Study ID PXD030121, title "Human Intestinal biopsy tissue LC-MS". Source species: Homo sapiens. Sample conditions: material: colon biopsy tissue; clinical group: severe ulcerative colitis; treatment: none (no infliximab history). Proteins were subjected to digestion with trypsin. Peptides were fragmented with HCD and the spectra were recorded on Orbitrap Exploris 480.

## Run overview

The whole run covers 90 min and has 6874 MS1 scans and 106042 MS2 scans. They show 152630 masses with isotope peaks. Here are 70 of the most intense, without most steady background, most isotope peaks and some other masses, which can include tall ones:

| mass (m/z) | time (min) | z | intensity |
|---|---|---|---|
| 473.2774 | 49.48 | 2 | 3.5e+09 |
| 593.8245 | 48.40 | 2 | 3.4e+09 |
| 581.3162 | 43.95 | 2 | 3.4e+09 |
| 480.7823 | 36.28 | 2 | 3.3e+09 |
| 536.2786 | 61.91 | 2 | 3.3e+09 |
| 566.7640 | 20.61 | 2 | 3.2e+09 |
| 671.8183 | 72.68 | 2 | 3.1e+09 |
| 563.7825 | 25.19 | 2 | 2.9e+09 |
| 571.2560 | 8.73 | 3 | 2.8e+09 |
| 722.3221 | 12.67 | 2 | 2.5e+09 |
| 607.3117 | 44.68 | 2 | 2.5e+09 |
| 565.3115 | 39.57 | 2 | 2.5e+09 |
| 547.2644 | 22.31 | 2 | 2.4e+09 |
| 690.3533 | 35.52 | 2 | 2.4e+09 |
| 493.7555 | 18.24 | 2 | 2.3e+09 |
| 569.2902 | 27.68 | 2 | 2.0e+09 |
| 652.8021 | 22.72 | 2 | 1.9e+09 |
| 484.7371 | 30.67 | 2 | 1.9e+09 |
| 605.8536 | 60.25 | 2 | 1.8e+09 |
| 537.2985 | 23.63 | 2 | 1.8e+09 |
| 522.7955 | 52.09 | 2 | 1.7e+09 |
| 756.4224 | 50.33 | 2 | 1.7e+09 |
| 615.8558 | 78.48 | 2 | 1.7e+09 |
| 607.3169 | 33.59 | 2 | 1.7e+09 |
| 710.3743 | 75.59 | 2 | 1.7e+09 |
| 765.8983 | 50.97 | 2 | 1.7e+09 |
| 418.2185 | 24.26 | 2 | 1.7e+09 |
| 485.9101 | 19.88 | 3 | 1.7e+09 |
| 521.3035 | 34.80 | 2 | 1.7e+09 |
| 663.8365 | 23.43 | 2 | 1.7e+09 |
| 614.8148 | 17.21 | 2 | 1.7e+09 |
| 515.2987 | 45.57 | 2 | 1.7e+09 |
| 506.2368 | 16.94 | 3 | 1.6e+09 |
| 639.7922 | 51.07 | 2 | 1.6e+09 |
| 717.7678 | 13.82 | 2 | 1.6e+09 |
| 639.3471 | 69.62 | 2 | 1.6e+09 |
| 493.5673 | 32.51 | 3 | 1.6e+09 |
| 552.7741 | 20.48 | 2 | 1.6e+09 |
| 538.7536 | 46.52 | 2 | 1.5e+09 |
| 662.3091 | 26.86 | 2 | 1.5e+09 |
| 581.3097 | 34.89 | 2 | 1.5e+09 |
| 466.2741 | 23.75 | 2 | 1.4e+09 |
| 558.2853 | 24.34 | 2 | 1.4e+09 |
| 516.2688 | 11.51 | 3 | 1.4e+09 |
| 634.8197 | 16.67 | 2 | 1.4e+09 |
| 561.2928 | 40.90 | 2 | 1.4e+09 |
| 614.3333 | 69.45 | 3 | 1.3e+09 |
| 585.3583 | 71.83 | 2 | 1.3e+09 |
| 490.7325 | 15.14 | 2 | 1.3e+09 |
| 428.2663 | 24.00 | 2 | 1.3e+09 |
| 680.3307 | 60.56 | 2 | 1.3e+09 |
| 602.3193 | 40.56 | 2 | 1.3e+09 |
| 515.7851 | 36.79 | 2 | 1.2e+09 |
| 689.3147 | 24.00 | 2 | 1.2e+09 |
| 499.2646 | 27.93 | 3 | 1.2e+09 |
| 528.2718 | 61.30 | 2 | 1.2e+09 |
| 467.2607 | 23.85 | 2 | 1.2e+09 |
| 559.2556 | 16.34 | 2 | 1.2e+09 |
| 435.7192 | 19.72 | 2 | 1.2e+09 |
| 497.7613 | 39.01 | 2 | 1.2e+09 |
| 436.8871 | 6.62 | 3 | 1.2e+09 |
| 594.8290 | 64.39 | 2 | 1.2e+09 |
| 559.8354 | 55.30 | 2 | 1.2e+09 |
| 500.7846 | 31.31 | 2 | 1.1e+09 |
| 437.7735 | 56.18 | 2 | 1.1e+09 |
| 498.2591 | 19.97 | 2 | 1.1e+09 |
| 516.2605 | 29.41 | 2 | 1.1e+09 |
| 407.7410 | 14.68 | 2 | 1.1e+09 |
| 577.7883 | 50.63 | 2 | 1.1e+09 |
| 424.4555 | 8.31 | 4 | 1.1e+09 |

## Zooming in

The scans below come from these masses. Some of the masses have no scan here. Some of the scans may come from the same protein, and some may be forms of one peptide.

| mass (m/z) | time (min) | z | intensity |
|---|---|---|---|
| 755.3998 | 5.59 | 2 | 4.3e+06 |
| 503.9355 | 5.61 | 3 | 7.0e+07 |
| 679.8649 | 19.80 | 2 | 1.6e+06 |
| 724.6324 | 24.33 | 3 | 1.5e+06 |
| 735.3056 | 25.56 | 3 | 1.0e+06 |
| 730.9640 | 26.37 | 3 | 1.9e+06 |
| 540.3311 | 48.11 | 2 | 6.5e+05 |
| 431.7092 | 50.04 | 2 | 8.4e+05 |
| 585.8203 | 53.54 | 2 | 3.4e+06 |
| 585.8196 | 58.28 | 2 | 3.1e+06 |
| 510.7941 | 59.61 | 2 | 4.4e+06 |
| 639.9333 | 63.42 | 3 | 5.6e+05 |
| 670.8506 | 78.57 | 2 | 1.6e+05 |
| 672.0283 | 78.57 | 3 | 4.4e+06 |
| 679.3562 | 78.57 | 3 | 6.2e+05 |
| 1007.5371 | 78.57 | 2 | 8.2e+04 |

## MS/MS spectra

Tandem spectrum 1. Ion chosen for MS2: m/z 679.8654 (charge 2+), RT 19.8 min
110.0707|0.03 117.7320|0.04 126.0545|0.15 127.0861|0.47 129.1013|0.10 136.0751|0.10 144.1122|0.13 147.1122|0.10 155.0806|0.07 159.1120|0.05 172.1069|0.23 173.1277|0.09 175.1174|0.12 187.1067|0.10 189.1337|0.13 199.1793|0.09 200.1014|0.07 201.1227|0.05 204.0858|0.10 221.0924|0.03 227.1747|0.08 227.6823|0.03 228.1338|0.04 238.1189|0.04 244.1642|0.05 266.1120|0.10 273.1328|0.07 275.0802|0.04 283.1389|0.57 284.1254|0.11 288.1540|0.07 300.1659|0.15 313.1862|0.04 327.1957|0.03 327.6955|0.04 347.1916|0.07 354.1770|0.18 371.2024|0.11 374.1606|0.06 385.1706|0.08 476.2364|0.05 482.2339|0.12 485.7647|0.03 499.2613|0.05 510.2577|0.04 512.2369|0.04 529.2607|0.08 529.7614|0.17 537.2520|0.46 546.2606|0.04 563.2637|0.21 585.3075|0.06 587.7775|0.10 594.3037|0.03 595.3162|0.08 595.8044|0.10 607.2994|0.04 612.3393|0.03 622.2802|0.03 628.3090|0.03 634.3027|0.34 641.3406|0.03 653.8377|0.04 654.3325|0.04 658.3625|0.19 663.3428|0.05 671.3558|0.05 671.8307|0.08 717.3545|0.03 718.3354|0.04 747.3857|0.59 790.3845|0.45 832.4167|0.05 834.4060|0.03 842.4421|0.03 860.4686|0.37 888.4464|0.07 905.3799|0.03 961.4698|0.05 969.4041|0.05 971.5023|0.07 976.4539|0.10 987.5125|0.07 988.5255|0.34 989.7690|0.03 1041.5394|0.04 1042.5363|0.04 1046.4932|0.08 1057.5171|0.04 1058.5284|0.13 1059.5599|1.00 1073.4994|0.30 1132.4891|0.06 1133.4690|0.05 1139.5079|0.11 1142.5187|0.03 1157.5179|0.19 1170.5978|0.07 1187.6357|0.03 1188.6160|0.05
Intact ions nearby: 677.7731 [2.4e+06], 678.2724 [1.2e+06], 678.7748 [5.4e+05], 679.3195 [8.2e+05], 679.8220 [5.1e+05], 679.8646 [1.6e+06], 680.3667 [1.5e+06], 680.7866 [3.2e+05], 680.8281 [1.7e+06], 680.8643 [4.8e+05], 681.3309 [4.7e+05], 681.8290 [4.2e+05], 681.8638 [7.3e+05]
Peptide call: K(carb)QAQILASEAEK (90%)
Protein: Stomatin-like protein 2, mitochondrial (STOML2, Q9UJZ1)
Identified fragments: 129.10 y_1-H2O+ | 144.11 a_1+ | 147.11 y_1+ | 172.11 internal-QA-CO | 199.18 internal-IL-CO | 200.10 internal-QA | 227.17 internal-IL | 283.14 b_2-NH3+ | 300.17 b_2+ | 313.19 internal-AQI | 347.19 y_3+ | 354.18 b_3-NH3+ | 371.20 b_3+ | 476.24 y_4+ | 482.23 b_4-NH3+ | 485.76 y_9-H2O++ | 499.26 b_4+ | 563.26 y_5+ | 585.31 y_11-H2O++ | 595.32 b_5-NH3+ | 612.34 b_5+ | 634.30 y_6+ | 671.36 prec-NH3++ | 747.39 y_7+ | 860.47 y_8+ | 971.50 y_9-NH3+ | 988.53 y_9+ | 1042.54 y_10-NH3+ | 1059.56 y_10+ | 1170.60 y_11-NH3+

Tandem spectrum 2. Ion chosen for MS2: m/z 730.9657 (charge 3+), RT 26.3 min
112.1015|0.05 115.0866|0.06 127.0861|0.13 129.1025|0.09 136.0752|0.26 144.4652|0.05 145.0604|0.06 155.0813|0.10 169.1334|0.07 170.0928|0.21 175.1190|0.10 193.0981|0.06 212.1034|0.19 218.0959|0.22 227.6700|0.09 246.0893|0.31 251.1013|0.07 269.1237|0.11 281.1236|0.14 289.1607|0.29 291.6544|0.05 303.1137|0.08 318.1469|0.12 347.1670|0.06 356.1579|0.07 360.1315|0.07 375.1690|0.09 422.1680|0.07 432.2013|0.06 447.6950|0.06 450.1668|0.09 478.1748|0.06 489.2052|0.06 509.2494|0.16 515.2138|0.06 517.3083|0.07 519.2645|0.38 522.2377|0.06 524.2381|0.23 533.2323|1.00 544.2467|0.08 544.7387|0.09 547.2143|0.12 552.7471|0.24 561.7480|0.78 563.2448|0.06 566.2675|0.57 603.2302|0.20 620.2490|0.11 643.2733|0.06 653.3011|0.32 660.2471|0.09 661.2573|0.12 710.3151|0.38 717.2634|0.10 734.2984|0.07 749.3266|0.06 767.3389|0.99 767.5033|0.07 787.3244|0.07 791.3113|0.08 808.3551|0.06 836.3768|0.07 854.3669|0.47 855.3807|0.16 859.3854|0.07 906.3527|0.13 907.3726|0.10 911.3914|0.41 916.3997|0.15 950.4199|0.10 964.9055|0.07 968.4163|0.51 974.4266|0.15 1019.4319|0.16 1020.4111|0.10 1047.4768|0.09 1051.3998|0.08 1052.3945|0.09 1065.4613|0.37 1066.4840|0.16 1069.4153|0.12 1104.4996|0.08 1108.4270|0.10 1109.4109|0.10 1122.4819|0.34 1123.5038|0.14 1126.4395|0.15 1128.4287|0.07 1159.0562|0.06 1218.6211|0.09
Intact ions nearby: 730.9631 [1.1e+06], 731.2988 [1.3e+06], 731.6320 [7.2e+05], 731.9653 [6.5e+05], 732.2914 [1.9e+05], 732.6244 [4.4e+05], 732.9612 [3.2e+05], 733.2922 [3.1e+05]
Peptide call: NMGGPYGGGN(deam)YGPGGSGGSGGYGGR (98%)
Protein: Heterogeneous nuclear ribonucleoproteins A2/B1 (HNRNPA2B1, P22626)
Identified fragments: 127.09 internal-GP-CO | 136.08 Y immonium | 145.06 internal-GS | 155.08 internal-GP | 175.12 y_1+ | 212.10 internal-GGP | 218.10 a_2+ | 246.09 b_2+ | 269.12 internal-GPGG | 289.16 y_3+ | 303.11 b_3+ | 318.15 y_7-H2O++ | 356.16 internal-PGGSG | 360.13 b_4+ | 375.17 y_9-H2O++ | 447.70 y_11-NH3++ | 509.25 y_5+ | 524.24 y_13-H2O++ | 533.23 y_13++ | 547.21 internal-PYGGGN(deam) | 552.75 y_14-H2O++ | 561.75 y_14++ | 566.27 y_6+ | 603.23 b_6-NH3+ | 620.25 b_6+ | 643.27 y_15++ | 653.30 y_7+ | 660.25 b_7-NH3+ | 710.32 y_8+ | 717.26 b_8-NH3+ | 734.30 b_8+ | 749.33 y_9-H2O+ | 767.34 y_9+ | 791.31 b_9+ | 836.38 y_10-H2O+ | 854.37 y_10+ | 906.35 b_10+ | 907.37 y_21-H2O++ | 911.39 y_11+ | 916.40 y_21++ | 950.42 y_12-H2O+ | 964.91 y_23-NH3++ | 968.42 y_12+ | 1047.48 y_13-H2O+ | 1051.40 b_11-H2O+ | 1052.39 b_11-NH3+ | 1065.46 y_13+ | 1069.42 b_11+ | 1104.50 y_14-H2O+ | 1108.43 b_12-H2O+ | 1109.41 b_12-NH3+ | 1122.48 y_14+ | 1126.44 b_12+

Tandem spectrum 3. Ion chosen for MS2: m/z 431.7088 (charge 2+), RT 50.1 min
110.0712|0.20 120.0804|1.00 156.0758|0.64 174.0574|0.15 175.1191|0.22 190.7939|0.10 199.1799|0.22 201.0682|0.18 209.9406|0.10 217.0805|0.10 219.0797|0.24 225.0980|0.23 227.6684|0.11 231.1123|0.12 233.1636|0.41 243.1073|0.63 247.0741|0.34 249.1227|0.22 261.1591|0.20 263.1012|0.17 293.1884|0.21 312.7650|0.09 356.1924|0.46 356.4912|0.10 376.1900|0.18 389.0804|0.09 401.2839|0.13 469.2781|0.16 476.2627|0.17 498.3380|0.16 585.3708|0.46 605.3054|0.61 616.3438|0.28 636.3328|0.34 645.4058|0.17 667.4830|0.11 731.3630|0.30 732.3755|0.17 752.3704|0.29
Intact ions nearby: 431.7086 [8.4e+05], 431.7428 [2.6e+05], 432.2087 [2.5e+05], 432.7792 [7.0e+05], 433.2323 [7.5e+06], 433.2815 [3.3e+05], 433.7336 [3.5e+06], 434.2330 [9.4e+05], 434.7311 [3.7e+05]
Peptide call: MDFILSH (99%)
Protein: UDP-glucose:glycoprotein glucosyltransferase 1 (UGGT1, Q9NYU2)
Identified fragments: 110.07 H immonium | 120.08 F immonium | 156.08 y_1+ | 219.08 a_2+ | 225.10 y_2-H2O+ | 233.16 internal-FI-CO | 243.11 y_2+ | 247.07 b_2+ | 261.16 internal-FI | 263.10 internal-DF | 356.19 y_3+ | 469.28 y_4+ | 616.34 y_5+ | 731.36 y_6+

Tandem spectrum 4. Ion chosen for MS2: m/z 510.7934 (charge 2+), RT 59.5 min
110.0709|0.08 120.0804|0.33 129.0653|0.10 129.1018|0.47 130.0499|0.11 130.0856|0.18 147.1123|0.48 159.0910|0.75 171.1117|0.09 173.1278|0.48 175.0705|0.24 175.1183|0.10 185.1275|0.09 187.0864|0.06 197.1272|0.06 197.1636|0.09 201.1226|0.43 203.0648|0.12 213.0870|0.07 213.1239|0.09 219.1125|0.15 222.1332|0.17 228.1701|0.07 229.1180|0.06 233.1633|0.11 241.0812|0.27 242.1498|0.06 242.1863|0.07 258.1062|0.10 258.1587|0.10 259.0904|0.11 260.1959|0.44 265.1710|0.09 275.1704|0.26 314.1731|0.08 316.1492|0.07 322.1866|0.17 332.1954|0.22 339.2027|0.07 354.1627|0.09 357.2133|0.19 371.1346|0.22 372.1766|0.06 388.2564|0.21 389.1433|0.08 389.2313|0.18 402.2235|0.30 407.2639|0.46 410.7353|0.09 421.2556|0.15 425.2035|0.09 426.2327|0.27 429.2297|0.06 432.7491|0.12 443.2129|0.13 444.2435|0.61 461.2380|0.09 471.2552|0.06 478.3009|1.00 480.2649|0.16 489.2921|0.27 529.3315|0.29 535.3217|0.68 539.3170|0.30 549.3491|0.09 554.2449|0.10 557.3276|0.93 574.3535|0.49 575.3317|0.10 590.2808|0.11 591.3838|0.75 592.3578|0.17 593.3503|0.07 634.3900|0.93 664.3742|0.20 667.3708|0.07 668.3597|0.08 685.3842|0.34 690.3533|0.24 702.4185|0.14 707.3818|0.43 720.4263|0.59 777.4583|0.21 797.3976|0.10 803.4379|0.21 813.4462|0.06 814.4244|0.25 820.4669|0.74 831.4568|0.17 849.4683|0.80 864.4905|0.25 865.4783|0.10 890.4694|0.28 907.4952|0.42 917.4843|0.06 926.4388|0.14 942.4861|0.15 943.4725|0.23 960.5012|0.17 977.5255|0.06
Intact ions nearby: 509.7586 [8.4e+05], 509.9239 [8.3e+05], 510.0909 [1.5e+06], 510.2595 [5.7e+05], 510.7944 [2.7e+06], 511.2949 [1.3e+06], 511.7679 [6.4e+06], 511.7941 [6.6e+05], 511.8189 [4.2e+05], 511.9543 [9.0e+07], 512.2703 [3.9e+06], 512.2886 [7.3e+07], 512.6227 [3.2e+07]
Peptide call: LSLDK(carb)VFR (90%)
Protein: Stomatin-like protein 2, mitochondrial (STOML2, Q9UJZ1)
Identified fragments: 120.08 F immonium | 173.13 a_2+ | 175.12 y_1+ | 201.12 b_2+ | 316.15 internal-SLD | 322.19 y_2+ | 402.22 y_6-NH3++ | 410.74 y_6++ | 421.26 y_3+ | 429.23 b_4+ | 575.33 y_4-NH3+ | 592.36 y_4+ | 690.35 y_5-NH3+ | 707.38 y_5+ | 803.44 y_6-NH3+ | 820.47 y_6+ | 890.47 y_7-NH3+ | 907.50 y_7+

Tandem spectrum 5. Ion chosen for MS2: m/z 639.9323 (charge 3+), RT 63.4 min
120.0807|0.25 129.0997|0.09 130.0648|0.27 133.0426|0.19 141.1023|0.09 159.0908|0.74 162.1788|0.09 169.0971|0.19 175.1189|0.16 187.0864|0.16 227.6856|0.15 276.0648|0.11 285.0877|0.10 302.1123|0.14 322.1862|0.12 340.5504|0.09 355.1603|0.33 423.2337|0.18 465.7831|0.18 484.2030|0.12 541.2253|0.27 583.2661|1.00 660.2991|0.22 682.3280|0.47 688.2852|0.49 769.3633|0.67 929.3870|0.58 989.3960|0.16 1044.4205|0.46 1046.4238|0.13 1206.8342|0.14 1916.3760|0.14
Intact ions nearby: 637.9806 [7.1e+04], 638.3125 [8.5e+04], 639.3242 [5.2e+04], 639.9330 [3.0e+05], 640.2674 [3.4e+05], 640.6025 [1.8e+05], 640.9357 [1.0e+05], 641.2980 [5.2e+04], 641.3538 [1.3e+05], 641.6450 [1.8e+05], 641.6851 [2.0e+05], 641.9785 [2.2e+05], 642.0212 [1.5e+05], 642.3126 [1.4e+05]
Peptide call: PAADEGFWDC(cam)SVC(cam)TFR (99%)
Protein: RING1 and YY1-binding protein (RYBP, Q8N488)
Identified fragments: 120.08 F immonium | 133.04 C(cam) immonium | 141.10 a_2+ | 159.09 W immonium | 169.10 b_2+ | 175.12 y_1+ | 276.06 internal-DC(cam) | 302.11 internal-WD | 322.19 y_2+ | 355.16 b_4+ | 423.23 y_3+ | 484.20 b_5+ | 541.23 b_6+ | 583.27 y_4+ | 660.30 a_7+ | 682.33 y_5+ | 688.29 b_7+ | 769.36 y_6+ | 929.39 y_7+ | 989.40 b_9+ | 1044.42 y_8+

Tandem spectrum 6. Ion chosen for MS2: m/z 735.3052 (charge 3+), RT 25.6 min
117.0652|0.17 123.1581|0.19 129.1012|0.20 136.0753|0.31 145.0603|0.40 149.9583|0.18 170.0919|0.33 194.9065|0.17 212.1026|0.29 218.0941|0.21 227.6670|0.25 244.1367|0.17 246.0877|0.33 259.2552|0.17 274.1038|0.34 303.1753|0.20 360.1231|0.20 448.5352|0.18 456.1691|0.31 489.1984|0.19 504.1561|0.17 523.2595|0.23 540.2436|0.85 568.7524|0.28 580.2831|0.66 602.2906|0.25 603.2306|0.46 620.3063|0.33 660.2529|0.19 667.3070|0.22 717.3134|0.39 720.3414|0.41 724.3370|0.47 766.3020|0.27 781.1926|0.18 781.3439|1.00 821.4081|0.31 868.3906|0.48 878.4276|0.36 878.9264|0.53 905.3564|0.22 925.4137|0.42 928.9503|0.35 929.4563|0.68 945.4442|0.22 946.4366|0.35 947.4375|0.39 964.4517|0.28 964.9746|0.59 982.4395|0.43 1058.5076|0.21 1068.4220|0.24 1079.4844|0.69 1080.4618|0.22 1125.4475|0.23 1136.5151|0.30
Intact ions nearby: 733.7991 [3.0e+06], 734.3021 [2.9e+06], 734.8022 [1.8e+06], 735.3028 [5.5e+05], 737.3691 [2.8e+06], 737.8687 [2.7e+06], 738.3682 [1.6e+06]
Peptide call: NMGGPYGGGNYGPGGSGGSGGYGGR(me) (85%) or something unlisted (15%)
Protein: Heterogeneous nuclear ribonucleoproteins A2/B1 (HNRNPA2B1, P22626)
Identified fragments: 117.07 internal-GS-CO | 136.08 Y immonium | 145.06 internal-GS | 212.10 internal-GGP | 218.09 a_2+ | 246.09 b_2+ | 303.18 y_3+ | 523.26 y_5+ | 540.24 y_13++ | 568.75 y_14++ | 580.28 y_6+ | 603.23 b_6-NH3+ | 660.25 b_7-NH3+ | 667.31 y_7+ | 724.34 y_8+ | 781.34 y_9+ | 868.39 y_10+ | 905.36 b_10+ | 925.41 y_11+ | 982.44 y_12+ | 1068.42 b_11+ | 1079.48 y_13+ | 1125.45 b_12+ | 1136.52 y_14+

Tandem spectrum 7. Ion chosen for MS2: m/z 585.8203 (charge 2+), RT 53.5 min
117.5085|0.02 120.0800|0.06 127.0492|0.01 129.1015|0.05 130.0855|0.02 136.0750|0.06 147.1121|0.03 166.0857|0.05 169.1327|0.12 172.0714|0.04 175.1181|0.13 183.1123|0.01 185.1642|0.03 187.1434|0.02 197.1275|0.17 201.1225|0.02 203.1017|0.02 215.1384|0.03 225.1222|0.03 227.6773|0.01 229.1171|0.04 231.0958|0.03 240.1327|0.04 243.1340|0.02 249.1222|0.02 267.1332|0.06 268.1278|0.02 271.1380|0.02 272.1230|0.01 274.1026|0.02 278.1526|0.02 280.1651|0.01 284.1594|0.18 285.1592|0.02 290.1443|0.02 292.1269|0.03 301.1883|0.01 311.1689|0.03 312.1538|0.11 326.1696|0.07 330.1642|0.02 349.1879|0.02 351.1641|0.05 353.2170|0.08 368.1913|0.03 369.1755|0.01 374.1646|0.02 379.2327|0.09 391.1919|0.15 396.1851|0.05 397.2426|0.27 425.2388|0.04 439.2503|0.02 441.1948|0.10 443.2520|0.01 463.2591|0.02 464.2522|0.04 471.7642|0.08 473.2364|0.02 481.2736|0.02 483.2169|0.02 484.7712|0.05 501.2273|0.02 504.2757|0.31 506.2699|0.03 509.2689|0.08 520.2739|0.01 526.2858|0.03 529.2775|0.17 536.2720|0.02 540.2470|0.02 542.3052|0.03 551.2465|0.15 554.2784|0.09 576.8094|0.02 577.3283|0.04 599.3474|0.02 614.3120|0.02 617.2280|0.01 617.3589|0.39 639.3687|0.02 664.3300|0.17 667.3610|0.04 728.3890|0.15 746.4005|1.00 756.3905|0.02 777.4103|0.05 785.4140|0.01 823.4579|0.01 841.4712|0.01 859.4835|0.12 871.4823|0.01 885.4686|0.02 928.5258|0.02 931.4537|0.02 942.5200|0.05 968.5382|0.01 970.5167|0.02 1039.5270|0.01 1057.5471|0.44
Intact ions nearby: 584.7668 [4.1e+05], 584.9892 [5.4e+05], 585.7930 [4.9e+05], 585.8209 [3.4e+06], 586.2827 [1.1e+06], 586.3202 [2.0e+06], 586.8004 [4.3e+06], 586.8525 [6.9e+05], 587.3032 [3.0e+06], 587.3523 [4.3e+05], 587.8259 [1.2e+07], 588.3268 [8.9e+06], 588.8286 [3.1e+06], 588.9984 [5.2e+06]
Peptide call: IDT(-h2o)IEIITDR (80%) or IDTIE(-h2o)IITDR (5%) or something unlisted (15%)
Protein: Heterogeneous nuclear ribonucleoproteins A2/B1 (HNRNPA2B1, P22626)
Identified fragments (top candidate): 169.13 internal-T(-h2o)I-CO | 175.12 y_1+ | 187.14 internal-IT-CO | 197.13 internal-T(-h2o)I | 201.12 a_2+ | 215.14 internal-IT | 225.12 internal-IE-H2O | 229.12 b_2+ | 243.13 internal-IE | 284.16 a_3+ | 290.14 y_2+ | 312.15 b_3+ | 326.17 internal-T(-h2o)IE | 330.16 internal-ITD | 374.16 y_3-NH3+ | 391.19 y_3+ | 397.24 a_4+ | 425.24 b_4+ | 439.25 internal-T(-h2o)IEI | 441.19 internal-DT(-h2o)IE | 471.76 y_8++ | 504.28 y_4+ | 520.27 y_9-H2O++ | 526.29 a_5+ | 529.28 y_9++ | 536.27 b_5-H2O+ | 554.28 b_5+ | 576.81 prec-H2O++ | 599.35 y_5-H2O+ | 617.36 y_5+ | 639.37 a_6+ | 667.36 b_6+ | 728.39 y_6-H2O+ | 746.40 y_6+ | 841.47 y_7-H2O+ | 859.48 y_7+ | 942.52 y_8+ | 1039.53 y_9-H2O+ | 1057.55 y_9+

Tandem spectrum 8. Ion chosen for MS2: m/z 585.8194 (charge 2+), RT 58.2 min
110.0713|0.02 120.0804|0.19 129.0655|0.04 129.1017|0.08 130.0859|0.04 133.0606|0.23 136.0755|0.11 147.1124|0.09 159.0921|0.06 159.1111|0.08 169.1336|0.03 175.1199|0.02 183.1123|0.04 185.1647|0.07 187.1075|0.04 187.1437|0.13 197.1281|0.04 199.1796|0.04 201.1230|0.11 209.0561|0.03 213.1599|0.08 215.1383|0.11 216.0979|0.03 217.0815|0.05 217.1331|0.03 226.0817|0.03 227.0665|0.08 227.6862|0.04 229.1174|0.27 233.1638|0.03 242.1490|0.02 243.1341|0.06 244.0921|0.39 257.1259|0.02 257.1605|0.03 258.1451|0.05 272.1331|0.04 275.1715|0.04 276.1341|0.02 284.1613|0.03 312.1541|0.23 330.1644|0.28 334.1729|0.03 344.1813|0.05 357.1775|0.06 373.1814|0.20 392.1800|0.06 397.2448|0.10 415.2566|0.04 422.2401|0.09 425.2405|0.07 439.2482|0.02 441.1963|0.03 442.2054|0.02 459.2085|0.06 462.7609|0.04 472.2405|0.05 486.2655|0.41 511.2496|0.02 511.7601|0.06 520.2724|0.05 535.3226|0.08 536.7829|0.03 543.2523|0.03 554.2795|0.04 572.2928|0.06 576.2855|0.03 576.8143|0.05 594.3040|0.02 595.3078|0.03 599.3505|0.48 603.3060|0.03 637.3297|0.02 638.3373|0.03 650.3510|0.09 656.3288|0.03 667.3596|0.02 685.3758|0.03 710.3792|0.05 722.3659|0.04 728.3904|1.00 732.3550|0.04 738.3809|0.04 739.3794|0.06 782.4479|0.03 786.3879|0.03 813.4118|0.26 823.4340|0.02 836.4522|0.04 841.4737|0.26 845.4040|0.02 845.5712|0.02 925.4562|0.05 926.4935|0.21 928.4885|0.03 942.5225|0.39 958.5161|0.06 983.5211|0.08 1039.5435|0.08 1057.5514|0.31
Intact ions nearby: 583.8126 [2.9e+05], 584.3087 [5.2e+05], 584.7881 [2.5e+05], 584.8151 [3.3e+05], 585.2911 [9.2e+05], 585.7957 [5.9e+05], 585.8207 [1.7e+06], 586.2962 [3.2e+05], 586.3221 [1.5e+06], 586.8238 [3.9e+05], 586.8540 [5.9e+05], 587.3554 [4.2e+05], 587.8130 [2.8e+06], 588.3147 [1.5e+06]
Peptide call: IDTIEIITD(-h2o)R (70%) or IDTIEIIT(-h2o)DR (15%)
Protein: Heterogeneous nuclear ribonucleoproteins A2/B1 (HNRNPA2B1, P22626)
Identified fragments (top candidate): 175.12 y_1+ | 187.14 internal-TI-CO | 197.13 internal-TI-H2O | 201.12 a_2+ | 215.14 internal-TI | 217.08 internal-DT | 229.12 b_2+ | 243.13 internal-IE | 272.13 y_2+ | 312.15 b_3-H2O+ | 330.16 b_3+ | 344.18 internal-TIE | 373.18 y_3+ | 425.24 b_4-H2O+ | 459.21 internal-DTIE | 462.76 y_8-H2O++ | 486.27 y_4+ | 520.27 y_9-H2O++ | 554.28 b_5-H2O+ | 572.29 b_5+ | 576.81 prec-H2O++ | 599.35 y_5+ | 667.36 b_6-H2O+ | 685.38 b_6+ | 710.38 y_6-H2O+ | 728.39 y_6+ | 841.47 y_7+ | 942.52 y_8+ | 1039.54 y_9-H2O+ | 1057.55 y_9+

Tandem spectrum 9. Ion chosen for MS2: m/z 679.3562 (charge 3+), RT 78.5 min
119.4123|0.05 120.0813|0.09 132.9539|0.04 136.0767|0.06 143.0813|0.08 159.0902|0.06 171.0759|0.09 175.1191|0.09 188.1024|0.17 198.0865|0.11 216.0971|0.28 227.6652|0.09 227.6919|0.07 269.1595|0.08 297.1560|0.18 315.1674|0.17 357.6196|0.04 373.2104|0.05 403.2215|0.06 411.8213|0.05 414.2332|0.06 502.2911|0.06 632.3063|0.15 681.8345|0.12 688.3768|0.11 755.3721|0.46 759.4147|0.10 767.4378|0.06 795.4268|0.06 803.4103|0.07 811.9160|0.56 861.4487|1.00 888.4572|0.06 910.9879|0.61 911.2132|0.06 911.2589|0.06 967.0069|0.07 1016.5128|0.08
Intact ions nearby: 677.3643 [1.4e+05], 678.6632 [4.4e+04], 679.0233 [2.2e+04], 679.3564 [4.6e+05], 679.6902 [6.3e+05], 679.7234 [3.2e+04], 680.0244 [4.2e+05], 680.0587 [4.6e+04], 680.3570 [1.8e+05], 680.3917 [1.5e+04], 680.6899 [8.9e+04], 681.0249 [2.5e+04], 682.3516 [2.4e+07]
Peptide call: no reliable match

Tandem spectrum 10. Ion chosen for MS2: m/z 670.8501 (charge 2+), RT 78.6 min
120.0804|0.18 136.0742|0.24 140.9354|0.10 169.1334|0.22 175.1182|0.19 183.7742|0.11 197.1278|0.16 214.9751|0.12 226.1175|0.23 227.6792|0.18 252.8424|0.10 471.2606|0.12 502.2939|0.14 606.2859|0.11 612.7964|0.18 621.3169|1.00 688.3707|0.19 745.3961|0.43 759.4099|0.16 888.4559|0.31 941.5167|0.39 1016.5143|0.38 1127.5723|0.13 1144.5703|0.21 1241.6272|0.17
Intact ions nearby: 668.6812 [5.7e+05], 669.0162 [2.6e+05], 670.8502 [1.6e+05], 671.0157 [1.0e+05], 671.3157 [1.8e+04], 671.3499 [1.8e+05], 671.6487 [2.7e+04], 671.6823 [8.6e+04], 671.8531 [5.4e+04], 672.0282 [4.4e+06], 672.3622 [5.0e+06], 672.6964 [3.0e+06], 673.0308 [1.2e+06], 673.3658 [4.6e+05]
Peptide call: VPQQEAWVVER (99%)
Protein: Stomatin-like protein 2, mitochondrial (STOML2, Q9UJZ1)
Identified fragments: 169.13 a_2+ | 175.12 y_1+ | 197.13 b_2+ | 226.12 internal-PQ | 502.29 y_4+ | 612.80 y_10-NH3++ | 621.32 y_10++ | 688.37 y_5+ | 759.41 y_6+ | 888.46 y_7+ | 1016.51 y_8+ | 1144.57 y_9+ | 1241.63 y_10+

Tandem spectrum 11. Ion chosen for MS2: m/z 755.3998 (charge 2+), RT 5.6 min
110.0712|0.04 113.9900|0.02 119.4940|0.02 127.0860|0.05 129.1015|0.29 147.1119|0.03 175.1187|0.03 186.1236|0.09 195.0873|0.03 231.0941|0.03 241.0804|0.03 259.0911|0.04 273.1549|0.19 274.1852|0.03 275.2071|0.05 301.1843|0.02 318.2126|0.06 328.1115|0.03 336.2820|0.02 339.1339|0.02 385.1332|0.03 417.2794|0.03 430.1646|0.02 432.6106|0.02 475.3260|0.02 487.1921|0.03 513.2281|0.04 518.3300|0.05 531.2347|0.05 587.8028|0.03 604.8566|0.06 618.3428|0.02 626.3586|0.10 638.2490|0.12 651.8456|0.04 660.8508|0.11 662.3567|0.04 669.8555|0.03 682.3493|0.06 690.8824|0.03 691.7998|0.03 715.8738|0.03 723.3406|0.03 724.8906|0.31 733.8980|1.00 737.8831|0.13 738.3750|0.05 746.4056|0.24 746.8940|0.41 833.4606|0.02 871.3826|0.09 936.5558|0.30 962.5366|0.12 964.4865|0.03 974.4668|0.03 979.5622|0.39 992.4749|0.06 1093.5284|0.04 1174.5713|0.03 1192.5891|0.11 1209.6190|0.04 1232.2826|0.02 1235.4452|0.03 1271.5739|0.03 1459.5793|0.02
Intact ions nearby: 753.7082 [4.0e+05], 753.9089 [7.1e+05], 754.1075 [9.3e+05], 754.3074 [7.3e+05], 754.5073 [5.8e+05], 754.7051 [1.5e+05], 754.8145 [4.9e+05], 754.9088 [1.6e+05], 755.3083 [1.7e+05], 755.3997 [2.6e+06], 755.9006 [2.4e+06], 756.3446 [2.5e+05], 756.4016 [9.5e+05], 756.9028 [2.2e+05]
Peptide call: EESGKPGAHVTVK(carb)K (90%)
Protein: Heterogeneous nuclear ribonucleoproteins A2/B1 (HNRNPA2B1, P22626)
Identified fragments: 110.07 H immonium | 129.10 y_1-H2O+ | 147.11 y_1+ | 231.09 a_2+ | 241.08 b_2-H2O+ | 259.09 b_2+ | 273.15 internal-SGK | 301.18 y_2-NH3+ | 318.21 y_2+ | 328.11 b_3-H2O+ | 385.13 b_4-H2O+ | 417.28 y_3+ | 513.23 b_5-H2O+ | 518.33 y_4+ | 531.23 b_5+ | 626.36 y_12++ | 682.35 b_13++ | 690.88 y_13++ | 746.89 prec-NH3++ | 962.54 y_9-NH3+ | 964.49 a_10+ | 974.47 b_10-H2O+ | 979.56 y_9+ | 992.47 b_10+ | 1093.53 b_11+ | 1174.57 b_12-H2O+ | 1192.59 b_12+

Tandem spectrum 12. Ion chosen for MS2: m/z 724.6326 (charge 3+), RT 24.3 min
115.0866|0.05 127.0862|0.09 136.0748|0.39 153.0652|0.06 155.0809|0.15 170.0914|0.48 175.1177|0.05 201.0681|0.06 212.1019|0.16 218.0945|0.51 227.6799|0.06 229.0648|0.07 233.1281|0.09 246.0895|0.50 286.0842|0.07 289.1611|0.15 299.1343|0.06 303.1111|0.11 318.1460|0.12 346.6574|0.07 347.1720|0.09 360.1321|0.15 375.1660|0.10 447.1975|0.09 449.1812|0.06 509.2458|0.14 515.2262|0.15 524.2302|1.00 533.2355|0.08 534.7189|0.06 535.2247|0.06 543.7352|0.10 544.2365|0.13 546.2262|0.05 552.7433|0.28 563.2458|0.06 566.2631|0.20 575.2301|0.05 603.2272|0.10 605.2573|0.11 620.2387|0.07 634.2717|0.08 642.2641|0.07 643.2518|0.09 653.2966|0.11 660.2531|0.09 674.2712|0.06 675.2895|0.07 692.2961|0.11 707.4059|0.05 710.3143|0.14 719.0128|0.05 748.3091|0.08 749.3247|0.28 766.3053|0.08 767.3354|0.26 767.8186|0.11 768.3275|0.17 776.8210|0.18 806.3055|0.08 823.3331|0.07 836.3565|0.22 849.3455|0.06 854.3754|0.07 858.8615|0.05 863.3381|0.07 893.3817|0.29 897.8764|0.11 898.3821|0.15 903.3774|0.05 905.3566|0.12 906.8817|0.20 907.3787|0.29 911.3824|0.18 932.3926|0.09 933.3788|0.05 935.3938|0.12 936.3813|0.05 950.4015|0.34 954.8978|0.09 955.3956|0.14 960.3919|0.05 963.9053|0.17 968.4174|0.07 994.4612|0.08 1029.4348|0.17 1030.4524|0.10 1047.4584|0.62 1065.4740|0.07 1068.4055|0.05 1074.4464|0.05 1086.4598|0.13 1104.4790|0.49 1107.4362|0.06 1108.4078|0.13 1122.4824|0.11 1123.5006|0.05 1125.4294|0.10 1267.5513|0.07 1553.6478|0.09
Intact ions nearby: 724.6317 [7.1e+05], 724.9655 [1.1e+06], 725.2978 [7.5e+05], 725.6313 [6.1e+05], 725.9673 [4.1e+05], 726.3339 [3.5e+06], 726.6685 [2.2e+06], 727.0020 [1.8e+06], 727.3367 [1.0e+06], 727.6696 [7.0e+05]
Peptide call: unknown

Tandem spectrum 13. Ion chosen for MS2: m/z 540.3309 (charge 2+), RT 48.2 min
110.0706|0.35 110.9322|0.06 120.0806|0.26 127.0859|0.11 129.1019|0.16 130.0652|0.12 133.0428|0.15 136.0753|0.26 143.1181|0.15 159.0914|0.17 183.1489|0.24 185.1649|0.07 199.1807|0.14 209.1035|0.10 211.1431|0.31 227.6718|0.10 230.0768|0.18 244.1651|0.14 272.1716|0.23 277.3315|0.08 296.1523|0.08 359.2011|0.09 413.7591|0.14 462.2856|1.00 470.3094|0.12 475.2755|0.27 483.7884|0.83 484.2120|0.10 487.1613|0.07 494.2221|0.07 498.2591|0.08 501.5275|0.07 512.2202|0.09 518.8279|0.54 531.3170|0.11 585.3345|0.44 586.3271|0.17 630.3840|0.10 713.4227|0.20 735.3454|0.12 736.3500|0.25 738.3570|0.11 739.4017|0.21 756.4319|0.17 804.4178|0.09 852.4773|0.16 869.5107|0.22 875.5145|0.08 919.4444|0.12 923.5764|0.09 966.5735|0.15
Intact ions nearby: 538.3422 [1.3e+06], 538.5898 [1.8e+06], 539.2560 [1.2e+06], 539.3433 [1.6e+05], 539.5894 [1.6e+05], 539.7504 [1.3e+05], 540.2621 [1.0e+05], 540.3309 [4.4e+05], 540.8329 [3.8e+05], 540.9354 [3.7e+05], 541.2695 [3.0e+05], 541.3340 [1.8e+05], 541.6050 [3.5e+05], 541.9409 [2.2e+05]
Peptide call: IPLK(carb)DVVPR (90%)
Protein: Tyrosine-protein kinase CSK (CSK, P41240)
Identified fragments: 183.15 a_2+ | 211.14 b_2+ | 272.17 y_2+ | 470.31 y_4+ | 475.28 y_8-NH3++ | 483.79 y_8++ | 531.32 prec-H2O++ | 585.33 y_5+ | 739.40 y_6-NH3+ | 756.43 y_6+ | 852.48 y_7-NH3+ | 869.51 y_7+ | 966.57 y_8+

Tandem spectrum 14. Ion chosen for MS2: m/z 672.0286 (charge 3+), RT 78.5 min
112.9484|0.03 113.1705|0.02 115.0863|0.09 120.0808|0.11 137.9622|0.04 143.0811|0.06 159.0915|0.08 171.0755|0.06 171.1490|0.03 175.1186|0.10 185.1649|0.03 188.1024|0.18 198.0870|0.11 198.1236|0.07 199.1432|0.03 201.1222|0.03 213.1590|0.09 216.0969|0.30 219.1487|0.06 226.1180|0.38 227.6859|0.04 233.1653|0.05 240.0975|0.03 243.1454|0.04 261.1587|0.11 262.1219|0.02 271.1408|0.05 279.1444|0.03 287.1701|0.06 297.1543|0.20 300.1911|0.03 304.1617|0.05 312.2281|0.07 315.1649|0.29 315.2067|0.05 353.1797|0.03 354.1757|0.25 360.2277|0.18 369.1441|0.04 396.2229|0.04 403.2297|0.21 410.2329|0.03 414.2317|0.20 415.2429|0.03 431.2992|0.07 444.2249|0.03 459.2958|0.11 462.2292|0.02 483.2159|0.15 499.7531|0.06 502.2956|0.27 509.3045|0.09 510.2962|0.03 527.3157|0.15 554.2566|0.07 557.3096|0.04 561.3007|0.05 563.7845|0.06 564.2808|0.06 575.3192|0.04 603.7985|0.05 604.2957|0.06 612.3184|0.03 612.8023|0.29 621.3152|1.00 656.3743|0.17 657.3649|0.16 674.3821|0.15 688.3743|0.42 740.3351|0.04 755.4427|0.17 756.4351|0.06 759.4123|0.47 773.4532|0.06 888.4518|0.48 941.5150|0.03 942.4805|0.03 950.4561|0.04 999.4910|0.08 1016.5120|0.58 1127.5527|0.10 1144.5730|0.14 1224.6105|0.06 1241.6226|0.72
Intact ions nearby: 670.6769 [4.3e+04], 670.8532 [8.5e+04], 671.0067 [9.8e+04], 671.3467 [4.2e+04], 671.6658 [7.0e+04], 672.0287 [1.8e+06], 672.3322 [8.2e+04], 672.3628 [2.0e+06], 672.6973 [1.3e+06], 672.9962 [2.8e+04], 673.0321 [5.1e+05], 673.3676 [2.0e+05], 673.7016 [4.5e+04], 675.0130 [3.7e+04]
Against scan 10, the neutral mass is about 673.38 Da heavier. The two peak together, so the shorter may have broken off the longer in the ion source. Recurring here: that scan's y_4+, y_5+, y_6+, y_7+, y_8+, y_9+, y_10+ and y_10++.
Peptide call: NTVVLFVPQQEAWVVER (99%)
Protein: Stomatin-like protein 2, mitochondrial (STOML2, Q9UJZ1)
Identified fragments: 120.08 F immonium | 159.09 W immonium | 171.15 internal-VV-CO | 175.12 y_1+ | 185.16 internal-VL-CO | 188.10 a_2+ | 198.09 b_2-H2O+ | 198.12 internal-PQ-CO | 199.14 internal-VV | 201.12 internal-TV | 213.16 internal-VL | 216.10 b_2+ | 226.12 internal-PQ | 233.17 internal-LF-CO | 261.16 internal-LF | 287.17 a_3+ | 297.15 b_3-H2O+ | 300.19 internal-TVV | 304.16 y_2+ | 312.23 internal-VVL | 315.16 b_3+ | 354.18 internal-PQQ | 360.23 internal-VLF | 396.22 b_4-H2O+ | 403.23 y_3+ | 414.23 b_4+ | 459.30 internal-VVLF | 483.22 internal-PQQE | 499.75 y_8-H2O++ | 502.30 y_4+ | 509.30 b_5-H2O+ | 510.30 b_5-NH3+ | 527.32 b_5+ | 554.26 internal-PQQEA | 563.78 y_9-H2O++ | 564.28 y_9-NH3++ | 612.80 y_10-NH3++ | 621.32 y_10++ | 656.37 b_6-H2O+ | 657.36 b_6-NH3+ | 674.38 b_6+ | 688.37 y_5+ | 740.34 internal-PQQEAW | 755.44 b_7-H2O+ | 759.41 y_6+ | 773.45 b_7+ | 888.45 y_7+ | 941.52 y_16-H2O++ | 999.49 y_8-NH3+ | 1016.51 y_8+ | 1127.55 y_9-NH3+ | 1144.57 y_9+ | 1241.62 y_10+

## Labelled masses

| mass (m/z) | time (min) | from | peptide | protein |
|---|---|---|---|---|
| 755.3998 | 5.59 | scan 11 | EESGKPGAHVTVK(carb)K | HNRNPA2B1 |
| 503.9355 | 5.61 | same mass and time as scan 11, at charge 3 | EESGKPGAHVTVK(carb)K | HNRNPA2B1 |
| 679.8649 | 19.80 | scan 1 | K(carb)QAQILASEAEK | STOML2 |
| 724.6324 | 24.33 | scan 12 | not assigned | - |
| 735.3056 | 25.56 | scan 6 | NMGGPYGGGNYGPGGSGGSGGYGGR(me) | HNRNPA2B1 |
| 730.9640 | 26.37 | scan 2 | NMGGPYGGGN(deam)YGPGGSGGSGGYGGR | HNRNPA2B1 |
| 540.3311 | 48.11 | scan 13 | IPLK(carb)DVVPR | CSK |
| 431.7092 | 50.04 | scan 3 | MDFILSH | UGGT1 |
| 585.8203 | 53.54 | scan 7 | IDT(-h2o)IEIITDR (site uncertain) | HNRNPA2B1 |
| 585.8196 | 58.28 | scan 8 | IDTIEIITD(-h2o)R (site uncertain) | HNRNPA2B1 |
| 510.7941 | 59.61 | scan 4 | LSLDK(carb)VFR | STOML2 |
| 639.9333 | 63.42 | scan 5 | PAADEGFWDC(cam)SVC(cam)TFR | RYBP |
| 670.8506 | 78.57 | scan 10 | VPQQEAWVVER | STOML2 |
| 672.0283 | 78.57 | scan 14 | NTVVLFVPQQEAWVVER | STOML2 |
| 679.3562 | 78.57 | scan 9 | not assigned | - |
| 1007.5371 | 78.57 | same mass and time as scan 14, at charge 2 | NTVVLFVPQQEAWVVER | STOML2 |

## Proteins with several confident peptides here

- Scans 1, 4, 10 and 14: 4 peptides of Stomatin-like protein 2, mitochondrial (STOML2, Q9UJZ1). These scans cover residues 35-51, 141-148 and 222-233 of its 356 residues.
- Scans 2, 6, 7, 8 and 11: 3 peptides of Heterogeneous nuclear ribonucleoproteins A2/B1 (HNRNPA2B1, P22626). These scans cover residues 100-113, 138-147 and 326-350 of its 353 residues.